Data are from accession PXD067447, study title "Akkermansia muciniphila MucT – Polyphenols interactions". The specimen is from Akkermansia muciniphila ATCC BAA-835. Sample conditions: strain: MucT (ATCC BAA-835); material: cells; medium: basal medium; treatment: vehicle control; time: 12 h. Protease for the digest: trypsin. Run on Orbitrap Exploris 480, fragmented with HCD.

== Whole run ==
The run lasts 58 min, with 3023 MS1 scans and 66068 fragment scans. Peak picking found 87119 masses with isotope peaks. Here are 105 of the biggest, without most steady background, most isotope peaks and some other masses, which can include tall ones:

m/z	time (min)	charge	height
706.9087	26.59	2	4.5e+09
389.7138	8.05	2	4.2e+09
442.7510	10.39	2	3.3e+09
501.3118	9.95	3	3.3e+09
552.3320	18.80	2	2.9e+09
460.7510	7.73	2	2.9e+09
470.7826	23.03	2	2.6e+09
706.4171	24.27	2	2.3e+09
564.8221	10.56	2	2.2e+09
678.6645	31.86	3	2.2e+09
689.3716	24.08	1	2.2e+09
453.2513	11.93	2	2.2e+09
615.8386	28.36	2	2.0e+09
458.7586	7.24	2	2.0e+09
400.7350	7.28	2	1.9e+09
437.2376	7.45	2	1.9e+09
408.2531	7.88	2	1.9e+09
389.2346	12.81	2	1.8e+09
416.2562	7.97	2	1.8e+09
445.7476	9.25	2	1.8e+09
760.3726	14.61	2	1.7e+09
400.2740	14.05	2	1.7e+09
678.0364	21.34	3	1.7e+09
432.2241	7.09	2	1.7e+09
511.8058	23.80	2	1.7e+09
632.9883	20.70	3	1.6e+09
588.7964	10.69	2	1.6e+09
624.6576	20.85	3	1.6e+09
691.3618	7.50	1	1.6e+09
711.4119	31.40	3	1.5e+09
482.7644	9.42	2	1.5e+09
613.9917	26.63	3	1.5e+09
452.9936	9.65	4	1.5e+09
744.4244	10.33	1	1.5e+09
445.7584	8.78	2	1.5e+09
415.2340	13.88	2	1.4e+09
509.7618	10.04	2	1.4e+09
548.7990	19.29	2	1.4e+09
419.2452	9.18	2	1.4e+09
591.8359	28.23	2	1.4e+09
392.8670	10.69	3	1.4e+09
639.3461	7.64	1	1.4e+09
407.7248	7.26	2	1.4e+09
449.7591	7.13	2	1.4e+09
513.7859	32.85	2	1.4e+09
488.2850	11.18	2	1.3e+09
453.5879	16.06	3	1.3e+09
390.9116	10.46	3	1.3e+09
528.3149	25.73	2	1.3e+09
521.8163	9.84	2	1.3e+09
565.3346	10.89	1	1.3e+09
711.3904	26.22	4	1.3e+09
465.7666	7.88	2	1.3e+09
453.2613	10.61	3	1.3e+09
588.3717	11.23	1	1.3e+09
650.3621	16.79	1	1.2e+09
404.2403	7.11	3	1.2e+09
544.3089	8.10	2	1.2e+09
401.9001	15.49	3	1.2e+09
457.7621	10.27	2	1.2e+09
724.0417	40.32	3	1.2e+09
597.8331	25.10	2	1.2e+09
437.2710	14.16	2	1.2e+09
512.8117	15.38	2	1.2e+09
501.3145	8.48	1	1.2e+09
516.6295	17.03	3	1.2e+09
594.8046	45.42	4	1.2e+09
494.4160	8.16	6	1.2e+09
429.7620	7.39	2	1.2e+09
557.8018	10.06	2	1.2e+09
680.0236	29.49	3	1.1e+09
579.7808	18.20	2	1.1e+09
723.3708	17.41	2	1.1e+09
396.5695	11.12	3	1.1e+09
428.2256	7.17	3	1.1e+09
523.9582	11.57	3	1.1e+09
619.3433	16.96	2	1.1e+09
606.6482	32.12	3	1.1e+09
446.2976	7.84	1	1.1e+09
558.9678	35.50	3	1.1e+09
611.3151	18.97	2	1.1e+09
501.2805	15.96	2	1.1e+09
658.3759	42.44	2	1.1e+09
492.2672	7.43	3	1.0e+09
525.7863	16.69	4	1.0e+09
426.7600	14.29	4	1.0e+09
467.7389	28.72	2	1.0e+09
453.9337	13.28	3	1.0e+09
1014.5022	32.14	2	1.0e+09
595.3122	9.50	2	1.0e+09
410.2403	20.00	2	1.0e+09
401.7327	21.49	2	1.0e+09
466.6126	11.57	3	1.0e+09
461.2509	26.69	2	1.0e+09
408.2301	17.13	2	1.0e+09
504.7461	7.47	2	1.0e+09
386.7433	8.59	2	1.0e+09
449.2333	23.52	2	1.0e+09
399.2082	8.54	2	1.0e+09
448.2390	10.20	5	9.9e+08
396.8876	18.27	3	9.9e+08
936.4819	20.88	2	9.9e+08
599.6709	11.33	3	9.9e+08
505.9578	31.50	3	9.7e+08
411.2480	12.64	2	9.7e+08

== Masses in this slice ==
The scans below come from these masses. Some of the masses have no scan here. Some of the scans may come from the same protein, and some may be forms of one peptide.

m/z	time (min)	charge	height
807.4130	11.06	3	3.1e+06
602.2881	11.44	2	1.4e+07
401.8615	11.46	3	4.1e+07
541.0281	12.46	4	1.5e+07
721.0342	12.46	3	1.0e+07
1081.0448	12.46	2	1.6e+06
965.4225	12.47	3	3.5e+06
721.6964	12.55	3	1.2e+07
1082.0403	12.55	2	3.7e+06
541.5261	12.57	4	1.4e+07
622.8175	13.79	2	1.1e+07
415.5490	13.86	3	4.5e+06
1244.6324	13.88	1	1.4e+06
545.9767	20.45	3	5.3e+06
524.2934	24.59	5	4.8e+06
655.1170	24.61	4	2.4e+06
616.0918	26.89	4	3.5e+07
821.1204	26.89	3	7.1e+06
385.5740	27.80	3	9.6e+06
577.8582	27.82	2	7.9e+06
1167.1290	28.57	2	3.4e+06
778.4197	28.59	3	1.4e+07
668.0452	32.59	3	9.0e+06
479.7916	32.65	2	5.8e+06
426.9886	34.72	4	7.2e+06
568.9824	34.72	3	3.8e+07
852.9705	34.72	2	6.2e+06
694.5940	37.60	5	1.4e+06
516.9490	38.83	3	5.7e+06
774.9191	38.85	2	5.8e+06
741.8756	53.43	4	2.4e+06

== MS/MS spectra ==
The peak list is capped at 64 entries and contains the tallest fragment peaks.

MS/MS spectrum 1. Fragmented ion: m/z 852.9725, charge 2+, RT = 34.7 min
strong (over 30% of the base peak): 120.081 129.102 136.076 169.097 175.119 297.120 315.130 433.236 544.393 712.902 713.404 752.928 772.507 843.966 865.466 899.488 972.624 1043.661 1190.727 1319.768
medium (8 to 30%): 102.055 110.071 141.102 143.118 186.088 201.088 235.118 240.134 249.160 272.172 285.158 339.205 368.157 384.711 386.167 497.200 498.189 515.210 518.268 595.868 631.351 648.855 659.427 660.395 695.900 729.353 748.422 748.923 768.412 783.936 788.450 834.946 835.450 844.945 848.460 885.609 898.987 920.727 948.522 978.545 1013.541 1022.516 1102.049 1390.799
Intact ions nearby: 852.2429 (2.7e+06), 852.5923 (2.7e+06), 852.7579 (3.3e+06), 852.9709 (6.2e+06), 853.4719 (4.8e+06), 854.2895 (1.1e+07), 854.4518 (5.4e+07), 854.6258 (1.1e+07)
Assignments: {"a_1": 102.055, "imm. F": 120.081, "y_1": 175.119, "AN internal": 186.088, "b_2": 201.088, "b_3-H2O": 297.120, "b_3": 315.130, "b_4-H2O": 368.157, "b_4": 386.167, "b_5-H2O": 497.200, "b_5-NH3": 498.189, "b_5": 515.210, "y_4": 544.393, "y_10²⁺": 595.868, "y_5": 659.427, "y_11²⁺": 660.395, "y_12²⁺": 695.900, "y_13²⁺": 752.928, "y_6": 772.507, "y_14²⁺": 788.450, "parent-H2O²⁺": 843.966, "y_8": 972.624, "y_9": 1043.661, "y_10": 1190.727, "y_11": 1319.768, "y_12": 1390.799}
Putative IDs:
1. EANAEFASILDKLKR: 99%
From: 3-deoxy-D-manno-octulosonic acid transferase (Amuc_0474, B2UNU2)

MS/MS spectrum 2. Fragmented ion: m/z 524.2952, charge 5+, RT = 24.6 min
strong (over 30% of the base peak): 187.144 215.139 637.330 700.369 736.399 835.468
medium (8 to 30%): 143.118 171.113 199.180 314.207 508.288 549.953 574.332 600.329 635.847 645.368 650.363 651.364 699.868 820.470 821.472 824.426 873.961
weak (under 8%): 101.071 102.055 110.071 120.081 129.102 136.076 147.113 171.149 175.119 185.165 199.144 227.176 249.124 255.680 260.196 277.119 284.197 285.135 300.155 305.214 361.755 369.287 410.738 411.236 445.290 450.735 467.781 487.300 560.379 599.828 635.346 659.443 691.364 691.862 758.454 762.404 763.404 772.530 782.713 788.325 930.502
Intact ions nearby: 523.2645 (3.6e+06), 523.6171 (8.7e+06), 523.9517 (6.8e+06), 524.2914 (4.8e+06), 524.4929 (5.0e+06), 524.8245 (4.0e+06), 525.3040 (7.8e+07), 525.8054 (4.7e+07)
Assignments: {"imm. E": 102.055, "imm. H": 110.071, "y_1-H2O": 129.102, "y_1": 147.113, "y_4": 445.290, "b_16³⁺": 549.953, "y_5": 574.332, "y_6": 645.368, "y_13-H2O²⁺": 691.862, "y_7": 758.454, "b_16²⁺": 824.426, "b_17²⁺": 873.961, "b_18²⁺": 930.502}
Putative IDs:
1. RGKPVVLAASTHDGEEVLIAEAARK: 90%
From: 3-deoxy-D-manno-octulosonic acid transferase (Amuc_0474, B2UNU2)

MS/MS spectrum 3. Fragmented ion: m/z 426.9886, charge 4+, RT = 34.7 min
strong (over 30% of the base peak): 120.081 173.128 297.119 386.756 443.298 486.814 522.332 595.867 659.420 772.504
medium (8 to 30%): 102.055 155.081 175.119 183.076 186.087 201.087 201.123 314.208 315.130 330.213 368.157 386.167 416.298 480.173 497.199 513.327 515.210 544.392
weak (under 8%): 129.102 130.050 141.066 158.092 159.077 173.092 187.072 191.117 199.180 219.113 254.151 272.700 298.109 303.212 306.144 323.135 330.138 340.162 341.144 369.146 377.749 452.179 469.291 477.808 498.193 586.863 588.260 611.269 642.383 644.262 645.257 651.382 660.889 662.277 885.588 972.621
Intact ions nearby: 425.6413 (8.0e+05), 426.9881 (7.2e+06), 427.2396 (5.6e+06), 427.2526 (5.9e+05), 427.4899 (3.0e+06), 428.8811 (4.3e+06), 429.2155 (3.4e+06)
The same neutral mass as scan 1, in a different charge state and at about the same time. Recurring here: scan 1's b_4, b_5, y_1, y_4, y_5, y_6, y_8 and y_10²⁺.
Assignments: {"a_1": 102.055, "imm. F": 120.081, "AS-H2O internal": 141.066, "y_1-NH3": 158.092, "AS internal": 159.077, "a_2": 173.092, "SI-CO internal": 173.128, "y_1": 175.119, "b_2-H2O": 183.076, "AN internal": 186.087, "FA-CO internal": 191.117, "b_2": 201.087, "SI internal": 201.123, "FA internal": 219.113, "y_4²⁺": 272.700, "b_3-H2O": 297.119, "y_2": 303.212, "FAS internal": 306.144, "SIL internal": 314.208, "b_3": 315.130, "y_5²⁺": 330.213, "b_4-H2O": 368.157, "y_6-H2O²⁺": 377.749, "b_4": 386.167, "y_6²⁺": 386.756, "y_3": 416.298, "y_7²⁺": 443.298, "y_8-H2O²⁺": 477.808, "y_8²⁺": 486.814, "b_5-H2O": 497.199, "y_9-H2O²⁺": 513.327, "b_5": 515.210, "y_9²⁺": 522.332, "y_4": 544.392, "y_10-H2O²⁺": 586.863, "y_10²⁺": 595.867, "b_6-H2O": 644.262, "b_6-NH3": 645.257, "y_11-H2O²⁺": 651.382, "y_5": 659.420, "b_6": 662.277, "y_6": 772.504, "y_7": 885.588, "y_8": 972.621}
Putative IDs:
1. EANAEFASILDKLKR: 99%
From: 3-deoxy-D-manno-octulosonic acid transferase (Amuc_0474, B2UNU2)

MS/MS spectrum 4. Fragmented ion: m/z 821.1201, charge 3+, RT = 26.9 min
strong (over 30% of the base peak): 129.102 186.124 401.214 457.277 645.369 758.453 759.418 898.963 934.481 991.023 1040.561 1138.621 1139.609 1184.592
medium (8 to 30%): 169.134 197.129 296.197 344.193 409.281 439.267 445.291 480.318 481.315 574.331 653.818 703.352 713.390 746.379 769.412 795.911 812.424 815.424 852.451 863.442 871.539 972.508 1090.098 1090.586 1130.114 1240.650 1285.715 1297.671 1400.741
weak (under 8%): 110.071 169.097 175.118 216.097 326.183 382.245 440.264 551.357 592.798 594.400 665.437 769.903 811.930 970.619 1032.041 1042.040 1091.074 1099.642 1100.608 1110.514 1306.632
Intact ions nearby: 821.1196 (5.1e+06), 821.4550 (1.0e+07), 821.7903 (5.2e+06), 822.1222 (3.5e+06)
Against scan 2, this peptide measures about 156.10 Da lighter. Shared peaks include scan 2's y_4, y_5, y_6 and y_7. Shifted by that mass, divided by the ion's charge: scan 2's b_16²⁺ to 746.379 (b_15²⁺ here), b_17²⁺ to 795.911 (b_16²⁺ here), b_18²⁺ to 852.451 (b_17²⁺ here).
Assignments: {"imm. H": 110.071, "y_1-H2O": 129.102, "b_2-NH3": 169.097, "PV-CO internal": 169.134, "b_2": 186.124, "PV internal": 197.129, "PVV internal": 296.197, "b_4": 382.245, "PVVL internal": 409.281, "y_4": 445.291, "PVVLA internal": 480.318, "b_5": 481.315, "PVVLAA internal": 551.357, "y_5": 574.331, "b_6": 594.400, "y_6": 645.369, "b_7": 665.437, "b_15²⁺": 746.379, "y_7": 758.453, "y_22³⁺": 759.418, "y_14²⁺": 769.412, "b_16²⁺": 795.911, "b_17²⁺": 852.451, "y_16²⁺": 863.442, "y_8": 871.539, "y_17²⁺": 898.963, "y_18²⁺": 934.481, "y_19²⁺": 991.023, "y_20-NH3²⁺": 1032.041, "y_20²⁺": 1040.561, "y_21²⁺": 1090.098, "y_10": 1099.642, "y_22-NH3²⁺": 1130.114, "y_22²⁺": 1138.621, "y_12": 1285.715, "y_13": 1400.741}
Putative IDs:
1. GKPVVLAASTHDGEEVLIAEAARK: 99%
From: 3-deoxy-D-manno-octulosonic acid transferase (Amuc_0474, B2UNU2)

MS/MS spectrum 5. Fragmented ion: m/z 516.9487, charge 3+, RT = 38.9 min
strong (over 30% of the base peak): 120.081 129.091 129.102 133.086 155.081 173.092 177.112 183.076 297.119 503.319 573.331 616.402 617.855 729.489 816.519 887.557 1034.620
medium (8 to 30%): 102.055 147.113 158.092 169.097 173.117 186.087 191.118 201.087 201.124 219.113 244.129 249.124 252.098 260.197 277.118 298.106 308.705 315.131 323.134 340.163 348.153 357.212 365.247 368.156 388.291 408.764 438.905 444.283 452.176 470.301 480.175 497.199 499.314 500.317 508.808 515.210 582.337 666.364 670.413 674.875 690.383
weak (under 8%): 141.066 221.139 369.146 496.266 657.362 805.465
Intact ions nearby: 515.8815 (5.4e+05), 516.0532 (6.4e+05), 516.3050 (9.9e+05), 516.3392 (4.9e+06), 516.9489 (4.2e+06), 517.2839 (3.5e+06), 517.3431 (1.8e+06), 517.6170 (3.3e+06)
Against scan 3, the neutral mass is about 156.10 Da lighter. Shared peaks include scan 3's b_2, b_3 and b_5. Shifted by that mass: that scan's y_2 to 147.113 (y_1 here), y_3 to 260.197 (y_2 here), y_4 to 388.291 (y_3 here), y_5 to 503.319 (y_4 here), y_6 to 616.402 (y_5 here).
Assignments: {"a_1": 102.055, "imm. F": 120.081, "y_1-H2O": 129.102, "y_1": 147.113, "AN-CO internal": 158.092, "a_2": 173.092, "b_2-H2O": 183.076, "AN internal": 186.087, "FA-CO internal": 191.118, "b_2": 201.087, "SI internal": 201.124, "FA internal": 219.113, "DK internal": 244.129, "EF-CO internal": 249.124, "y_2": 260.197, "EF internal": 277.118, "b_3-H2O": 297.119, "b_3-NH3": 298.106, "y_5²⁺": 308.705, "b_3": 315.131, "AEF internal": 348.153, "LDK internal": 357.212, "y_6²⁺": 365.247, "b_4-H2O": 368.156, "y_3": 388.291, "y_7²⁺": 408.764, "y_8²⁺": 444.283, "ILDK internal": 470.301, "b_5-H2O": 497.199, "y_4": 503.319, "y_9-H2O²⁺": 508.808, "b_5": 515.210, "y_10-H2O²⁺": 573.331, "y_10²⁺": 582.337, "y_5": 616.402, "y_11²⁺": 617.855, "y_12-NH3²⁺": 666.364, "y_12²⁺": 674.875, "y_6": 729.489, "y_7": 816.519, "y_8": 887.557, "y_9": 1034.620}
Putative IDs:
1. EANAEFASILDKLK: 99%
From: 3-deoxy-D-manno-octulosonic acid transferase (Amuc_0474, B2UNU2)

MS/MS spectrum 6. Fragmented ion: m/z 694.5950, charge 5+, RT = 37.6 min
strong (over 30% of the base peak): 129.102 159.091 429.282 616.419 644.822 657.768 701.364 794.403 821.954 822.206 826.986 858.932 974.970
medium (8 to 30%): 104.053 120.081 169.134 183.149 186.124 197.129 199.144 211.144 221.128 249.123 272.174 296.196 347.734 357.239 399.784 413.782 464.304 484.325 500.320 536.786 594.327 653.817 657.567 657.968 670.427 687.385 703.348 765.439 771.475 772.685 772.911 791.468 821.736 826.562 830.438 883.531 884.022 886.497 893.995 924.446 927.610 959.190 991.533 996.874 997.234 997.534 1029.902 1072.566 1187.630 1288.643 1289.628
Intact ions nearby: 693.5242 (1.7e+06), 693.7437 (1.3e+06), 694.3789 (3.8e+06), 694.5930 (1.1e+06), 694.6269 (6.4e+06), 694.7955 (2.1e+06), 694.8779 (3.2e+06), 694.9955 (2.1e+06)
Assignments: {"imm. F": 120.081, "b_2": 186.124, "y_2": 272.174, "y_6²⁺": 347.734, "y_4": 484.325, "y_32⁵⁺": 657.567, "y_32⁵⁺ isotope": 657.768, "y_32⁵⁺ 2nd isotope": 657.968, "y_15²⁺": 791.468, "y_16²⁺": 826.986, "y_17²⁺": 883.531, "y_28³⁺": 959.190, "y_29³⁺": 996.874, "y_30³⁺": 1029.902}
Putative IDs:
1. GKPVVLAASTHDGEEVLIAEAARKAGGFPLIVPR: 90%
From: 3-deoxy-D-manno-octulosonic acid transferase (Amuc_0474, B2UNU2)
Probably co-isolated: KLKFVPITMEWLTDGEDTGLAPGKK (4+, m/z 694.38): y_4 429.282, y_5 500.320, b_5 616.419, y_7 670.427, y_8 771.475, b_7 826.562, y_9 886.497, b_8 927.610, y_11 1072.566, y_13 1288.643

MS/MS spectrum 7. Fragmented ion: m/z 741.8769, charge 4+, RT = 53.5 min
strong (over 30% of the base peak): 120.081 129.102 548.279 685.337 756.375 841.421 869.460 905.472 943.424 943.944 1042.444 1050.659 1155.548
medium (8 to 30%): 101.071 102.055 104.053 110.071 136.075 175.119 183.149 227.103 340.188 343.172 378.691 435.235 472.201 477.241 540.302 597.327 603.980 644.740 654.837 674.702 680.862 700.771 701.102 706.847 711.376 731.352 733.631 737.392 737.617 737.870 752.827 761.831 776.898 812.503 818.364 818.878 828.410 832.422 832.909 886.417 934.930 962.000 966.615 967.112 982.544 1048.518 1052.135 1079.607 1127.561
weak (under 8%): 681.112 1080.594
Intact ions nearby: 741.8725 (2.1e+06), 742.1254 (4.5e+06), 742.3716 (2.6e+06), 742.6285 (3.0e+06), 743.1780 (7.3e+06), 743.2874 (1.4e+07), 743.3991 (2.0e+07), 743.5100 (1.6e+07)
Assignments: {"imm. Q": 101.071, "imm. E": 102.055, "imm. M": 104.053, "imm. H": 110.071, "y_1": 175.119, "y_6²⁺": 343.172, "y_7²⁺": 378.691, "y_8²⁺": 435.235, "b_8²⁺": 472.201, "y_4": 477.241, "y_10²⁺": 540.302, "y_5": 548.279, "y_11²⁺": 597.327, "y_16³⁺": 603.980, "y_12²⁺": 654.837, "y_18³⁺": 674.702, "y_24⁴⁺": 680.862, "y_24⁴⁺ isotope": 681.112, "y_6": 685.337, "b_12²⁺": 706.847, "y_13²⁺": 711.376, "parent-NH3⁴⁺": 737.617, "parent-NH3⁴⁺ isotope": 737.870, "y_7": 756.375, "y_14²⁺": 776.898, "y_15-H2O²⁺": 832.422, "y_15-NH3²⁺": 832.909, "y_15²⁺": 841.421, "y_8": 869.460, "b_15²⁺": 886.417, "y_16²⁺": 905.472, "b_16-NH3²⁺": 934.930, "y_17²⁺": 962.000, "y_9": 982.544, "b_18²⁺": 1048.518, "y_10": 1079.607, "b_10": 1155.548}
Putative IDs:
1. [+26.0157]-CDENRLADVLKEMLDNPLLAHAQSSR: 80%
2. other: 20%
From: 3-deoxy-D-manno-octulosonic acid transferase (Amuc_0474, B2UNU2), if the peptide is right

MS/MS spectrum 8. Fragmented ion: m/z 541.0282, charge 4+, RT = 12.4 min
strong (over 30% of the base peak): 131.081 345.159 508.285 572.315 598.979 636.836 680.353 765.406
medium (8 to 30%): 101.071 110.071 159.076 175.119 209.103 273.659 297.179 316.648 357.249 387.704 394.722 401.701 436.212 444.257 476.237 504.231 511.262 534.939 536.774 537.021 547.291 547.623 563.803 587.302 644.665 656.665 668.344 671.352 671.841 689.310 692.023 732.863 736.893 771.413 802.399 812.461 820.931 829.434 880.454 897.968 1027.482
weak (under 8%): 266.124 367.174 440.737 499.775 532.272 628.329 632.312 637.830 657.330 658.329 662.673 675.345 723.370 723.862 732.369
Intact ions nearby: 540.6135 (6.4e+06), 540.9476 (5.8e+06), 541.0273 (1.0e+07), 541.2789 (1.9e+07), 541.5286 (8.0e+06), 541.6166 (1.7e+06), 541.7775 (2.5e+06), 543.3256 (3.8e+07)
Assignments: {"imm. Q": 101.071, "imm. H": 110.071, "a_2": 131.081, "b_2": 159.076, "y_1": 175.119, "AH internal": 209.103, "HQ internal": 266.124, "y_4²⁺": 273.659, "b_6²⁺": 316.648, "b_7²⁺": 345.159, "b_4": 367.174, "y_6²⁺": 394.722, "b_8²⁺": 401.701, "b_9-H2O²⁺": 436.212, "y_7²⁺": 444.257, "a_5": 476.237, "y_8-NH3²⁺": 499.775, "b_5": 504.231, "y_8²⁺": 508.285, "parent-NH3⁴⁺": 536.774, "parent-NH3⁴⁺ isotope": 537.021, "y_9-NH3²⁺": 563.803, "y_9²⁺": 572.315, "y_15³⁺": 598.979, "y_10-NH3²⁺": 628.329, "y_10²⁺": 636.836, "y_16³⁺": 644.665, "y_5-NH3": 658.329, "y_17³⁺": 668.344, "y_11-H2O²⁺": 671.352, "y_11-NH3²⁺": 671.841, "y_11²⁺": 680.353, "b_7": 689.310, "y_18³⁺": 692.023, "y_12²⁺": 736.893, "y_13²⁺": 765.406, "y_6-NH3": 771.413, "b_8": 802.399, "y_14²⁺": 829.434, "y_15²⁺": 897.968}
Putative IDs:
1. SAAHHQGLSEQQVLENRTR: 99%
From: P-type Ca(2+) transporter (Amuc_0218, B2UMB2)

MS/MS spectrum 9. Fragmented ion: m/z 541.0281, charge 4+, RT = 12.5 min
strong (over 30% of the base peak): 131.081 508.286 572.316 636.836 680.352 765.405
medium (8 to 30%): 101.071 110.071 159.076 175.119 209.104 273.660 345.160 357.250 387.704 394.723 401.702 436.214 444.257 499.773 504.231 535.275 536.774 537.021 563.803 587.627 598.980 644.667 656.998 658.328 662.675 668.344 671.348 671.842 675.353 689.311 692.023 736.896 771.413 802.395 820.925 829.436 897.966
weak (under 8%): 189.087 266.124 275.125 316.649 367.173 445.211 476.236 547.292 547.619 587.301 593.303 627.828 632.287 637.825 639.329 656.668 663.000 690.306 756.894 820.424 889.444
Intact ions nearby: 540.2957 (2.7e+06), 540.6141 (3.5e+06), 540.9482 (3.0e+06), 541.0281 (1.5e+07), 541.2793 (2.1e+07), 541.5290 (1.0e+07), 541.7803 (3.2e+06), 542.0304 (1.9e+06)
Same precursor as scan 8 and at about the same time. Shared peaks include scan 8's y_12²⁺, y_13²⁺, y_14²⁺, y_15²⁺, y_15³⁺, y_16³⁺, y_17³⁺ and y_18³⁺.
Assignments: {"imm. Q": 101.071, "imm. H": 110.071, "a_2": 131.081, "b_2": 159.076, "y_1": 175.119, "AH internal": 209.104, "HQ internal": 266.124, "y_4²⁺": 273.660, "HH internal": 275.125, "b_6²⁺": 316.649, "b_7²⁺": 345.160, "b_4": 367.173, "y_6²⁺": 394.723, "b_8²⁺": 401.702, "b_9-H2O²⁺": 436.214, "y_7²⁺": 444.257, "a_5": 476.236, "y_8-NH3²⁺": 499.773, "b_5": 504.231, "y_8²⁺": 508.286, "parent-NH3⁴⁺": 536.774, "parent-NH3⁴⁺ isotope": 537.021, "y_9-NH3²⁺": 563.803, "y_9²⁺": 572.316, "y_15³⁺": 598.980, "y_10-H2O²⁺": 627.828, "b_6": 632.287, "y_10²⁺": 636.836, "y_16³⁺": 644.667, "y_5-NH3": 658.328, "b_18³⁺": 663.000, "y_17³⁺": 668.344, "y_11-H2O²⁺": 671.348, "y_11-NH3²⁺": 671.842, "y_5": 675.353, "y_11²⁺": 680.352, "b_7": 689.311, "y_18³⁺": 692.023, "y_12²⁺": 736.896, "y_13-NH3²⁺": 756.894, "y_13²⁺": 765.405, "y_6-NH3": 771.413, "b_8": 802.395, "y_14-H2O²⁺": 820.424, "y_14-NH3²⁺": 820.925, "y_14²⁺": 829.436, "y_15²⁺": 897.966}
Putative IDs:
1. SAAHHQGLSEQQVLENRTR: 99%
From: P-type Ca(2+) transporter (Amuc_0218, B2UMB2)

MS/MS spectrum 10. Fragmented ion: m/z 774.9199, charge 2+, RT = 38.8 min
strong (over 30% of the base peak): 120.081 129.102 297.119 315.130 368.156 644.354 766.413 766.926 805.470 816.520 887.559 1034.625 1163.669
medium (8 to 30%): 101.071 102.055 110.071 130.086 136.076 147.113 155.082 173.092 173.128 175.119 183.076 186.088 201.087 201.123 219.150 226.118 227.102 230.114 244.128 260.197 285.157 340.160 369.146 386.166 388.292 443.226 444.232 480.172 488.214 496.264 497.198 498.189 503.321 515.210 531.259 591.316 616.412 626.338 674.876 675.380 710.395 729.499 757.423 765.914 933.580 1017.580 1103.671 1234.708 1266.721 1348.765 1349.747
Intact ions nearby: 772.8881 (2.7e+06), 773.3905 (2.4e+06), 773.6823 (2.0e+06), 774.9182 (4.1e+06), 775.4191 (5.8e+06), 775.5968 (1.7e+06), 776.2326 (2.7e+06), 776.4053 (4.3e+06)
Same neutral mass as scan 5, at another charge and at about the same time. The peaks in common include scan 5's y_1, y_2, y_3, y_4, y_7, y_8, y_9 and y_12²⁺.
Assignments: {"a_1": 102.055, "imm. F": 120.081, "y_1-H2O": 129.102, "y_1-NH3": 130.086, "y_1": 147.113, "a_2": 173.092, "SI-CO internal": 173.128, "b_2-H2O": 183.076, "AN internal": 186.088, "b_2": 201.087, "SI internal": 201.123, "DK internal": 244.128, "y_2": 260.197, "b_3-H2O": 297.119, "b_3": 315.130, "b_4-H2O": 368.156, "b_4-NH3": 369.146, "b_4": 386.166, "y_3": 388.292, "b_5-H2O": 497.198, "b_5-NH3": 498.189, "y_4": 503.321, "b_5": 515.210, "y_12²⁺": 674.876, "y_12²⁺ isotope": 675.380, "y_13²⁺": 710.395, "parent-H2O²⁺": 765.914, "parent-NH3²⁺": 766.413, "y_7": 816.520, "y_8": 887.559, "y_9": 1034.625, "y_10": 1163.669, "y_11": 1234.708, "y_12": 1348.765}
Putative IDs:
1. EANAEFASILDKLK: 99%
From: 3-deoxy-D-manno-octulosonic acid transferase (Amuc_0474, B2UNU2)

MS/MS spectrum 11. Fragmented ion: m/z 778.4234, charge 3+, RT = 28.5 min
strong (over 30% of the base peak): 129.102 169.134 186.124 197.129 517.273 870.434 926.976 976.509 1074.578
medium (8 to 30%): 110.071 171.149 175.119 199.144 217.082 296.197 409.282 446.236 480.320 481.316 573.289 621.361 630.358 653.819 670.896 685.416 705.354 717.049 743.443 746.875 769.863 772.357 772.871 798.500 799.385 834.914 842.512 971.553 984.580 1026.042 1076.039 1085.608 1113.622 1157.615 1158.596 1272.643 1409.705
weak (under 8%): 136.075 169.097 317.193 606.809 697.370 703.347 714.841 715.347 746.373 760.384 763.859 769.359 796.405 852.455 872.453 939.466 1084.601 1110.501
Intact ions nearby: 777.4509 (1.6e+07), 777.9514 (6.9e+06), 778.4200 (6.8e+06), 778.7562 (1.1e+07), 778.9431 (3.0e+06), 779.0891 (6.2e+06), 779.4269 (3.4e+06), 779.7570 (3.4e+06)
Relative to scan 4, this peptide measures about 128.09 Da lighter. The peaks in common include that scan's b_2, b_5, b_15²⁺ and b_17²⁺. Moved by the same mass: scan 4's y_4 to 317.193 (y_3 here), y_5 to 446.236 (y_4 here), y_6 to 517.273 (y_5 here), y_7 to 630.358 (y_6 here), y_8 to 743.443 (y_7 here).
Assignments: {"imm. H": 110.071, "b_2-NH3": 169.097, "PV-CO internal": 169.134, "VV-CO internal": 171.149, "y_1": 175.119, "b_2": 186.124, "PV internal": 197.129, "VV internal": 199.144, "PVV internal": 296.197, "y_3": 317.193, "PVVL internal": 409.282, "y_4": 446.236, "PVVLA internal": 480.320, "b_5": 481.316, "y_5": 517.273, "y_6": 630.358, "y_13²⁺": 705.354, "y_7": 743.443, "b_15²⁺": 746.373, "y_14-H2O²⁺": 746.875, "y_16²⁺": 834.914, "y_8": 842.512, "b_17²⁺": 852.455, "y_17²⁺": 870.434, "y_18²⁺": 926.976, "y_9": 971.553, "y_19²⁺": 976.509, "y_20²⁺": 1026.042, "y_21²⁺": 1074.578, "y_11": 1157.615, "y_12": 1272.643, "y_13": 1409.705}
Putative IDs:
1. GKPVVLAASTHDGEEVLIAEAAR: 99%
From: 3-deoxy-D-manno-octulosonic acid transferase (Amuc_0474, B2UNU2)
Probably co-isolated: SEVKEWLPVWKR (2+, m/z 778.93): b_2 217.082, b_5 573.289, y_5 685.416, y_6 798.500, b_7 872.453, y_7 984.580, y_8 1113.622

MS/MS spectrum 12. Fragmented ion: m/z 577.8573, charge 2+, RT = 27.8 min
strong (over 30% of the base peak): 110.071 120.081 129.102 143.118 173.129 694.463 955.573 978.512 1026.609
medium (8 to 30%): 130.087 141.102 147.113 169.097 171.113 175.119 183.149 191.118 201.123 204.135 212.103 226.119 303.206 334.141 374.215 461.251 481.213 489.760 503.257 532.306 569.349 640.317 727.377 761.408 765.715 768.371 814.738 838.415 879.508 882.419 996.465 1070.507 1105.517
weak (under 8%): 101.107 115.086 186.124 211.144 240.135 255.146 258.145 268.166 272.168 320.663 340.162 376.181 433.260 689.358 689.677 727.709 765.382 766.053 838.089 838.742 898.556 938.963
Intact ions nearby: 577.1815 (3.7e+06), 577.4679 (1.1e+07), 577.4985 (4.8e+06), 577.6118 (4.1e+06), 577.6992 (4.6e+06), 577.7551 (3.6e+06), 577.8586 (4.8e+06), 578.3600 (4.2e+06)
Assignments: {"a_1": 101.107, "imm. F": 120.081, "y_1": 175.119, "b_3-NH3": 240.135, "y_2-NH3": 255.146, "b_5": 461.251, "parent-NH3²⁺": 569.349, "y_6": 694.463, "y_8": 898.556, "y_9": 955.573, "y_10": 1026.609}
Putative IDs:
1. KAGGFPLIVPR: 99%
From: 3-deoxy-D-manno-octulosonic acid transferase (Amuc_0474, B2UNU2)

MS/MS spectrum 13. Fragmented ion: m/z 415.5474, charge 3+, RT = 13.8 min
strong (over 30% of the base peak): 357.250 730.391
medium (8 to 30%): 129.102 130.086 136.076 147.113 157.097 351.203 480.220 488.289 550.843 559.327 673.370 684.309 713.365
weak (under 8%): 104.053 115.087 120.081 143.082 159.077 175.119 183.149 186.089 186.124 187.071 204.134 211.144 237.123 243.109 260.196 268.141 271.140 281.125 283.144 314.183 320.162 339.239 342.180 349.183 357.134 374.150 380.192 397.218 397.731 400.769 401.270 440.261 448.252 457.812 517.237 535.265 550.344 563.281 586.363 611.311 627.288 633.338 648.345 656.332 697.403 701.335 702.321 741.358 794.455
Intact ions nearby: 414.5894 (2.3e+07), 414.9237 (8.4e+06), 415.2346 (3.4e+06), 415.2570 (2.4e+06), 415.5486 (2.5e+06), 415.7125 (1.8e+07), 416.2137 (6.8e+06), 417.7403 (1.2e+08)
Assignments: {"y_1-H2O": 129.102, "y_1-NH3": 130.086, "imm. Y": 136.076, "y_1": 147.113, "a_2": 159.077, "b_2": 187.071, "y_2": 260.196, "y_7²⁺": 397.731, "y_6": 697.403, "y_7": 794.455}
Putative IDs:
1. DATYPSNHVLK: 90%
From: P-type Ca(2+) transporter (Amuc_0218, B2UMB2)
Probably co-isolated: VGNAMPLK (2+, m/z 415.23): b_2 157.097, b_3 271.140, b_4 342.180, y_3 357.250, y_4 488.289, y_5 559.327, y_6 673.370, y_7 730.391

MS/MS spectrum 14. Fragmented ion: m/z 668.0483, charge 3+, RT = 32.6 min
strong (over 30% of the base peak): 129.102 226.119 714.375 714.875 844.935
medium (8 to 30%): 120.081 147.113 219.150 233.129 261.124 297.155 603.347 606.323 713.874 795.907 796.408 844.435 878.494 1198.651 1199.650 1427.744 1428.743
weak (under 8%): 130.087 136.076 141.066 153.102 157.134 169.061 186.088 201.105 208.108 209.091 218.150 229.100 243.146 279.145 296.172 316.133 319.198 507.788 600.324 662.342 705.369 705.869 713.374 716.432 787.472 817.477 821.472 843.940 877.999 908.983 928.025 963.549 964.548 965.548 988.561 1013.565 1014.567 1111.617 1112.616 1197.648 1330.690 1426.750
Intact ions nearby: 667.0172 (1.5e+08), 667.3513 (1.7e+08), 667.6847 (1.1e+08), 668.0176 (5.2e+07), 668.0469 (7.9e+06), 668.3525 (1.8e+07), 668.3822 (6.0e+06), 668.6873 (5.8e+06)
Assignments: nothing assigned
Putative IDs: no reliable match

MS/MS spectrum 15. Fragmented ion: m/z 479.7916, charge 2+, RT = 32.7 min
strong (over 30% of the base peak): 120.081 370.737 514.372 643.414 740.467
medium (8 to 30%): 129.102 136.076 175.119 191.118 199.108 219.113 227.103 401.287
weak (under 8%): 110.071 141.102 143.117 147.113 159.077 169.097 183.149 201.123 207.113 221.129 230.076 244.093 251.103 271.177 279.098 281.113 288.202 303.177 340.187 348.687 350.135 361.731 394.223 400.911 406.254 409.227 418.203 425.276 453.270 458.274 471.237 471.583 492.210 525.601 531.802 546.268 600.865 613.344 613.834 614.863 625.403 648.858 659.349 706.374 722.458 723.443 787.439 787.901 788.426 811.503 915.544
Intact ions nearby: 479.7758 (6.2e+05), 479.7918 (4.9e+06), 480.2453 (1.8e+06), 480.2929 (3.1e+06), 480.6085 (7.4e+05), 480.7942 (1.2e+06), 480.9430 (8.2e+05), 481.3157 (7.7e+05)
Assignments: {"imm. F": 120.081, "AP-CO internal": 141.102, "AP internal": 169.097, "y_1": 175.119, "a_2": 191.118, "PE-CO internal": 199.108, "b_2": 219.113, "PE internal": 227.103, "y_2-NH3": 271.177, "y_2": 288.202, "PEL internal": 340.187, "y_6-H2O²⁺": 361.731, "y_6²⁺": 370.737, "y_3": 401.287, "y_7²⁺": 406.254, "PELI internal": 453.270, "y_4": 514.372, "y_5-H2O": 625.403, "y_5": 643.414, "y_6-H2O": 722.458, "y_6-NH3": 723.443, "y_6": 740.467, "y_7": 811.503}
Putative IDs:
1. FAPELILR: 99%
From: Non-specific serine/threonine protein kinase (Amuc_0921, B2UQL8)

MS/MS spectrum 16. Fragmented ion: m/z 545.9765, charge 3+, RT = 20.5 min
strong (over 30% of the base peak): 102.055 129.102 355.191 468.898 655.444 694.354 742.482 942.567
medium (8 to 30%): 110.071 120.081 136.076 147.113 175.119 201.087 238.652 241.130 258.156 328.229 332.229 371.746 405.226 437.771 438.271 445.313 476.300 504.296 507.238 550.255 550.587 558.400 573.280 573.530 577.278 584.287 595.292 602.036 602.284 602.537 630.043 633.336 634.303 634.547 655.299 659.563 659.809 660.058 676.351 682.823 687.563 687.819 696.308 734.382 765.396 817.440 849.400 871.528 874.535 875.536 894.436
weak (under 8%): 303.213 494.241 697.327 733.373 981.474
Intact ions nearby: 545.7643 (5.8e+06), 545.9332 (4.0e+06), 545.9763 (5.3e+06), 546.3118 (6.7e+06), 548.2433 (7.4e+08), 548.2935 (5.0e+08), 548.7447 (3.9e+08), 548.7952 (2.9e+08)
Assignments: {"imm. E": 102.055, "y_1-H2O": 129.102, "imm. Y": 136.076, "y_1": 147.113, "y_6²⁺": 328.229, "y_3": 332.229, "y_7²⁺": 371.746, "y_4": 445.313, "b_4": 494.241, "y_5": 558.400, "b_5-H2O": 577.278, "b_5": 595.292, "y_6": 655.444, "b_6-H2O": 676.351, "b_6": 694.354, "y_7": 742.482, "b_7": 765.396, "y_8": 871.528, "b_8": 894.436, "y_9": 942.567, "b_9": 981.474}
Putative IDs:
1. KYMATVAESPLLGKK: 99%
From: P-type Ca(2+) transporter (Amuc_0218, B2UMB2)

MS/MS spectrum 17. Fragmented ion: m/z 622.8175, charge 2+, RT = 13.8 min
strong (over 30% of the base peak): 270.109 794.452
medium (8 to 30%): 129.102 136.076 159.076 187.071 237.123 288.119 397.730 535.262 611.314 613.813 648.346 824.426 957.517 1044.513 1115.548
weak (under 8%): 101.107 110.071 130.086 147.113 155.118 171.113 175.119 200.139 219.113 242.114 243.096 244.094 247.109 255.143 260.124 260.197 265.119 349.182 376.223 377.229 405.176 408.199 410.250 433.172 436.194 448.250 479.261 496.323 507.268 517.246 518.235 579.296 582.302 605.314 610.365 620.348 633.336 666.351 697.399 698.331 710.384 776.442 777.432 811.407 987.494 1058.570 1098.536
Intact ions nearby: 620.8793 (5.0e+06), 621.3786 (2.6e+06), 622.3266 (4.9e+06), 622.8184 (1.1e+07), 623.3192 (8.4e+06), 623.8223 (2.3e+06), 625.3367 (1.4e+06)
Same neutral mass as scan 13, in a different charge state and at about the same time. Shared peaks include scan 13's b_2, y_1, y_2, y_6, y_7 and y_7²⁺.
Assignments: {"imm. K": 101.107, "imm. H": 110.071, "y_1-H2O": 129.102, "y_1-NH3": 130.086, "imm. Y": 136.076, "y_1": 147.113, "a_2": 159.076, "b_2": 187.071, "TY-CO internal": 237.123, "TY-H2O internal": 247.109, "a_3": 260.124, "y_2": 260.197, "TY internal": 265.119, "b_3-H2O": 270.109, "b_3": 288.119, "y_7²⁺": 397.730, "b_4-H2O": 433.172, "PSNH internal": 436.194, "y_8²⁺": 479.261, "y_4": 496.323, "PSNHV internal": 535.262, "y_5": 610.365, "parent-H2O²⁺": 613.813, "PSNHVL internal": 648.346, "y_6": 697.399, "y_7-H2O": 776.442, "y_7-NH3": 777.432, "y_7": 794.452, "y_8": 957.517, "y_9": 1058.570}
Putative IDs:
1. DATYPSNHVLK: 99%
From: P-type Ca(2+) transporter (Amuc_0218, B2UMB2)
Probably co-isolated: KAGYNVYVSSR (2+, m/z 622.33): y_1 175.119, b_2 200.139, y_3 349.182, y_4 448.250, y_5 611.314, b_6 633.336, y_6 710.384, y_7 824.426, y_8 987.494, y_9 1044.513, y_10 1115.548

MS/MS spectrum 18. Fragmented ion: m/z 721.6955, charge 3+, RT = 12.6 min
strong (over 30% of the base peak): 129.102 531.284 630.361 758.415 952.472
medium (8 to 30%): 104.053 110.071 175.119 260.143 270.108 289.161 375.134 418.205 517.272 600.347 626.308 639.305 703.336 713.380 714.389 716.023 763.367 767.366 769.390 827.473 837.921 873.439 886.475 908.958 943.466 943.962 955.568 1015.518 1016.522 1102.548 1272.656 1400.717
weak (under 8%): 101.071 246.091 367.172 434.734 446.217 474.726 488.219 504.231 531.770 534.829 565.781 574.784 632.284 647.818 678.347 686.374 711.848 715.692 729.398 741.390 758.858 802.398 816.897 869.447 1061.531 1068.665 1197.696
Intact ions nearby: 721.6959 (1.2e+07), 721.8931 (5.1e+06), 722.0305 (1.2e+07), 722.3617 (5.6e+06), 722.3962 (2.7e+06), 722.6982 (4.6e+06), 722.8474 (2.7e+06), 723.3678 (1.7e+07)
Assignments: {"imm. Q": 101.071, "imm. M": 104.053, "imm. H": 110.071, "y_1": 175.119, "b_2": 260.143, "y_2": 289.161, "SAAH internal": 367.172, "y_7-H2O²⁺": 434.734, "b_8²⁺": 446.217, "b_9²⁺": 474.726, "y_4": 531.284, "b_11-H2O²⁺": 565.781, "b_11²⁺": 574.784, "b_6": 626.308, "y_5": 630.361, "b_12²⁺": 639.305, "b_13²⁺": 703.336, "parent-H2O³⁺": 715.692, "parent-NH3³⁺": 716.023, "y_6-NH3": 741.390, "y_6": 758.415, "b_14-NH3²⁺": 758.858, "b_7": 763.367, "b_14²⁺": 767.366, "y_13²⁺": 769.390, "b_15²⁺": 816.897, "y_14²⁺": 837.921, "y_7-NH3": 869.447, "b_16²⁺": 873.439, "y_7": 886.475, "y_16²⁺": 908.958, "y_17-H2O²⁺": 943.466, "y_17-NH3²⁺": 943.962, "y_17²⁺": 952.472, "y_8": 1015.518, "y_18²⁺": 1016.522, "b_10": 1061.531, "y_9": 1102.548, "y_11": 1272.656, "y_12": 1400.717}
Putative IDs:
1. MKSAAHHQGLSEQQVLENR: 99%
From: P-type Ca(2+) transporter (Amuc_0218, B2UMB2)

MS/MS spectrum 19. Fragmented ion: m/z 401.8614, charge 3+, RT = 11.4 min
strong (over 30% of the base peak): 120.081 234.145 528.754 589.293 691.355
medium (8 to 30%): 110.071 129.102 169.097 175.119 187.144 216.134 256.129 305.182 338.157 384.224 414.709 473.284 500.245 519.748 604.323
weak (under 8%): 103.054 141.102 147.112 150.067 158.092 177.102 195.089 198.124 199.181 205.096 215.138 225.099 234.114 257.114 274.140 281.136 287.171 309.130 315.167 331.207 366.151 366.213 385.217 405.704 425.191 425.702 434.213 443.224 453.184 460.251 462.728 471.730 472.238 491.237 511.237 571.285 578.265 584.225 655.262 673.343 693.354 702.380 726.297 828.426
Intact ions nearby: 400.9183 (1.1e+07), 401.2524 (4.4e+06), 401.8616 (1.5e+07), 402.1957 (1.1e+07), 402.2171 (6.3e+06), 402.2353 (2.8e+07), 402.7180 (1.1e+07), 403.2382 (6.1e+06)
Assignments: {"imm. H": 110.071, "imm. F": 120.081, "y_1-NH3": 158.092, "y_1": 175.119, "a_2": 177.102, "GH internal": 195.089, "b_2": 205.096, "HS internal": 225.099, "b_6²⁺": 257.114, "GGGH internal": 309.130, "y_3": 331.207, "b_8²⁺": 366.151, "y_4-NH3": 385.217, "y_8-H2O²⁺": 405.704, "y_8²⁺": 414.709, "y_9-H2O²⁺": 434.213, "y_9²⁺": 443.224, "y_10-H2O²⁺": 462.728, "y_10²⁺": 471.730, "y_5": 473.284, "y_11-H2O²⁺": 491.237, "y_11²⁺": 500.245, "y_12-H2O²⁺": 519.748, "y_12²⁺": 528.754, "y_6": 604.323, "y_7-H2O": 673.343, "y_7": 691.355, "y_8": 828.426}
Putative IDs:
1. FGGGGHSMAAGVR: 99%
From: Phosphoesterase RecJ domain protein (Amuc_0750, B2UQ51)

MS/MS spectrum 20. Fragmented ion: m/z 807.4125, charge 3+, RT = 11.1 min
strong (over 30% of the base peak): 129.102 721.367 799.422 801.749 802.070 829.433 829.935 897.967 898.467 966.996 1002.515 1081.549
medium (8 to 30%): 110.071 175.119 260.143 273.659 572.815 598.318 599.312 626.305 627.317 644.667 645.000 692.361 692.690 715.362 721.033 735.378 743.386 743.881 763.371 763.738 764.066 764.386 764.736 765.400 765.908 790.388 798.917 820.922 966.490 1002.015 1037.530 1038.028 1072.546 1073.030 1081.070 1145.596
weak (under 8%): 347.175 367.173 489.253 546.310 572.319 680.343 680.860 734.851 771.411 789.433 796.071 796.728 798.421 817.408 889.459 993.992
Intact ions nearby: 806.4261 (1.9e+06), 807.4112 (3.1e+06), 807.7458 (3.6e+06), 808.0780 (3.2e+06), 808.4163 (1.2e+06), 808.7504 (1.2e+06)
Relative to scan 18, this peptide measures about 257.15 Da heavier. The peaks in common include that scan's b_2, b_6, b_7 and y_1. Moved by the same mass, divided by the ion's charge: that scan's y_2 to 546.310 (y_4 here), y_13²⁺ to 897.967 (y_15²⁺ here), y_14²⁺ to 966.490 (y_16²⁺ here), y_16²⁺ to 1037.530 (y_18²⁺ here).
Assignments: {"imm. H": 110.071, "y_1": 175.119, "b_2": 260.143, "y_4²⁺": 273.659, "b_3": 347.175, "SAAH internal": 367.173, "b_5": 489.253, "y_4": 546.310, "y_9²⁺": 572.319, "y_9²⁺ isotope": 572.815, "a_6": 598.318, "b_6": 626.305, "y_11²⁺": 680.343, "y_19³⁺": 721.033, "a_7": 735.378, "b_7": 763.371, "y_20³⁺": 763.738, "y_20³⁺ isotope": 764.066, "y_13²⁺": 765.400, "y_13²⁺ isotope": 765.908, "y_6-NH3": 771.411, "parent-NH3³⁺": 801.749, "y_14-NH3²⁺": 820.922, "y_14²⁺": 829.433, "y_14²⁺ isotope": 829.935, "y_15-NH3²⁺": 889.459, "y_15²⁺": 897.967, "y_15²⁺ isotope": 898.467, "y_16²⁺": 966.490, "y_17²⁺": 1002.015, "y_18²⁺": 1037.530, "y_19-NH3²⁺": 1072.546, "b_19²⁺": 1073.030}
Putative IDs:
1. MKSAAHHQGLSEQQVLENRTR: 99%
From: P-type Ca(2+) transporter (Amuc_0218, B2UMB2)

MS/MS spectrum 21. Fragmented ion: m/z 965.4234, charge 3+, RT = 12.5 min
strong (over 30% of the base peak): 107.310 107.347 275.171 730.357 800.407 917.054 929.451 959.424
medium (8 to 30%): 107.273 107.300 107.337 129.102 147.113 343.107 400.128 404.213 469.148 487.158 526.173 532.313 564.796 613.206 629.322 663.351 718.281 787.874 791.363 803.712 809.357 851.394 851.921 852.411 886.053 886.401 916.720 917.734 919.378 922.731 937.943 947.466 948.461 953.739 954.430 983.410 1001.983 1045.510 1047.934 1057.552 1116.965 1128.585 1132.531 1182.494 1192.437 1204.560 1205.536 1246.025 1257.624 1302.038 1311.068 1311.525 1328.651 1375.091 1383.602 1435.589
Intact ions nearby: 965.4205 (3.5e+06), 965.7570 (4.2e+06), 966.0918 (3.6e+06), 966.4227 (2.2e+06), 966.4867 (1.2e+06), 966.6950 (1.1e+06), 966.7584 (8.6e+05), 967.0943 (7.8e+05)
Assignments: nothing assigned
Putative IDs: no peptide assigned

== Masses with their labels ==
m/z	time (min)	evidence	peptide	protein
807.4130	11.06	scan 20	MKSAAHHQGLSEQQVLENRTR	P-type Ca(2+) transporter (B2UMB2)
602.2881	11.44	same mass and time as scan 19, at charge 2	FGGGGHSMAAGVR	Phosphoesterase RecJ domain protein (B2UQ51)
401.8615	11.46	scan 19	FGGGGHSMAAGVR	Phosphoesterase RecJ domain protein (B2UQ51)
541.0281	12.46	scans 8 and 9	SAAHHQGLSEQQVLENRTR	P-type Ca(2+) transporter (B2UMB2)
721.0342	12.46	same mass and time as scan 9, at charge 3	SAAHHQGLSEQQVLENRTR	P-type Ca(2+) transporter (B2UMB2)
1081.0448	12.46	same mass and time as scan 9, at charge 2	SAAHHQGLSEQQVLENRTR	P-type Ca(2+) transporter (B2UMB2)
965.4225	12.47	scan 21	unlabelled	-
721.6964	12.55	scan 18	MKSAAHHQGLSEQQVLENR	P-type Ca(2+) transporter (B2UMB2)
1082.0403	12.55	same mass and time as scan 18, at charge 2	MKSAAHHQGLSEQQVLENR	P-type Ca(2+) transporter (B2UMB2)
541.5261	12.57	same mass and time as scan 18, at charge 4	MKSAAHHQGLSEQQVLENR	P-type Ca(2+) transporter (B2UMB2)
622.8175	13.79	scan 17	DATYPSNHVLK	P-type Ca(2+) transporter (B2UMB2)
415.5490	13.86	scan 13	DATYPSNHVLK	P-type Ca(2+) transporter (B2UMB2)
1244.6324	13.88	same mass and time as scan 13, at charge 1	DATYPSNHVLK	P-type Ca(2+) transporter (B2UMB2)
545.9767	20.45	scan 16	KYMATVAESPLLGKK	P-type Ca(2+) transporter (B2UMB2)
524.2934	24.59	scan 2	RGKPVVLAASTHDGEEVLIAEAARK	3-deoxy-D-manno-octulosonic acid transferase (B2UNU2)
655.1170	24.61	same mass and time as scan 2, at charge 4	RGKPVVLAASTHDGEEVLIAEAARK	3-deoxy-D-manno-octulosonic acid transferase (B2UNU2)
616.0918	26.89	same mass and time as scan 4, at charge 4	GKPVVLAASTHDGEEVLIAEAARK	3-deoxy-D-manno-octulosonic acid transferase (B2UNU2)
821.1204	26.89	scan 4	GKPVVLAASTHDGEEVLIAEAARK	3-deoxy-D-manno-octulosonic acid transferase (B2UNU2)
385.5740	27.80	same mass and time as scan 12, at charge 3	KAGGFPLIVPR	3-deoxy-D-manno-octulosonic acid transferase (B2UNU2)
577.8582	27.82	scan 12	KAGGFPLIVPR	3-deoxy-D-manno-octulosonic acid transferase (B2UNU2)
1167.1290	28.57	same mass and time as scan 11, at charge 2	GKPVVLAASTHDGEEVLIAEAAR	3-deoxy-D-manno-octulosonic acid transferase (B2UNU2)
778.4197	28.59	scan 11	GKPVVLAASTHDGEEVLIAEAAR	3-deoxy-D-manno-octulosonic acid transferase (B2UNU2)
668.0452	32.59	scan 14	unlabelled	-
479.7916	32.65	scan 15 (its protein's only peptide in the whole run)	FAPELILR	Non-specific serine/threonine protein kinase (B2UQL8) (rests on one peptide)
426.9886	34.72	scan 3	EANAEFASILDKLKR	3-deoxy-D-manno-octulosonic acid transferase (B2UNU2)
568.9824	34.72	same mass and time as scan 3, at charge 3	EANAEFASILDKLKR	3-deoxy-D-manno-octulosonic acid transferase (B2UNU2)
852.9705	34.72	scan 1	EANAEFASILDKLKR	3-deoxy-D-manno-octulosonic acid transferase (B2UNU2)
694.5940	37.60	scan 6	GKPVVLAASTHDGEEVLIAEAARKAGGFPLIVPR	3-deoxy-D-manno-octulosonic acid transferase (B2UNU2)
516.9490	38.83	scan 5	EANAEFASILDKLK	3-deoxy-D-manno-octulosonic acid transferase (B2UNU2)
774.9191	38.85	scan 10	EANAEFASILDKLK	3-deoxy-D-manno-octulosonic acid transferase (B2UNU2)
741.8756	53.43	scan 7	[+26.0157]-CDENRLADVLKEMLDNPLLAHAQSSR (uncertain)	3-deoxy-D-manno-octulosonic acid transferase (B2UNU2), if the peptide is right

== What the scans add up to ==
- Scans 1, 2, 3, 4, 5, 6, 10, 11 and 12: 7 peptides of 3-deoxy-D-manno-octulosonic acid transferase (Amuc_0474, B2UNU2). These scans cover residues 224-272 of its 428 residues. Scan 7 may belong here too.
- Scans 8, 9, 13, 16, 17, 18 and 20: 5 peptides of P-type Ca(2+) transporter (Amuc_0218, B2UMB2). These scans cover residues 1-21, 183-193 and 434-448 of its 918 residues.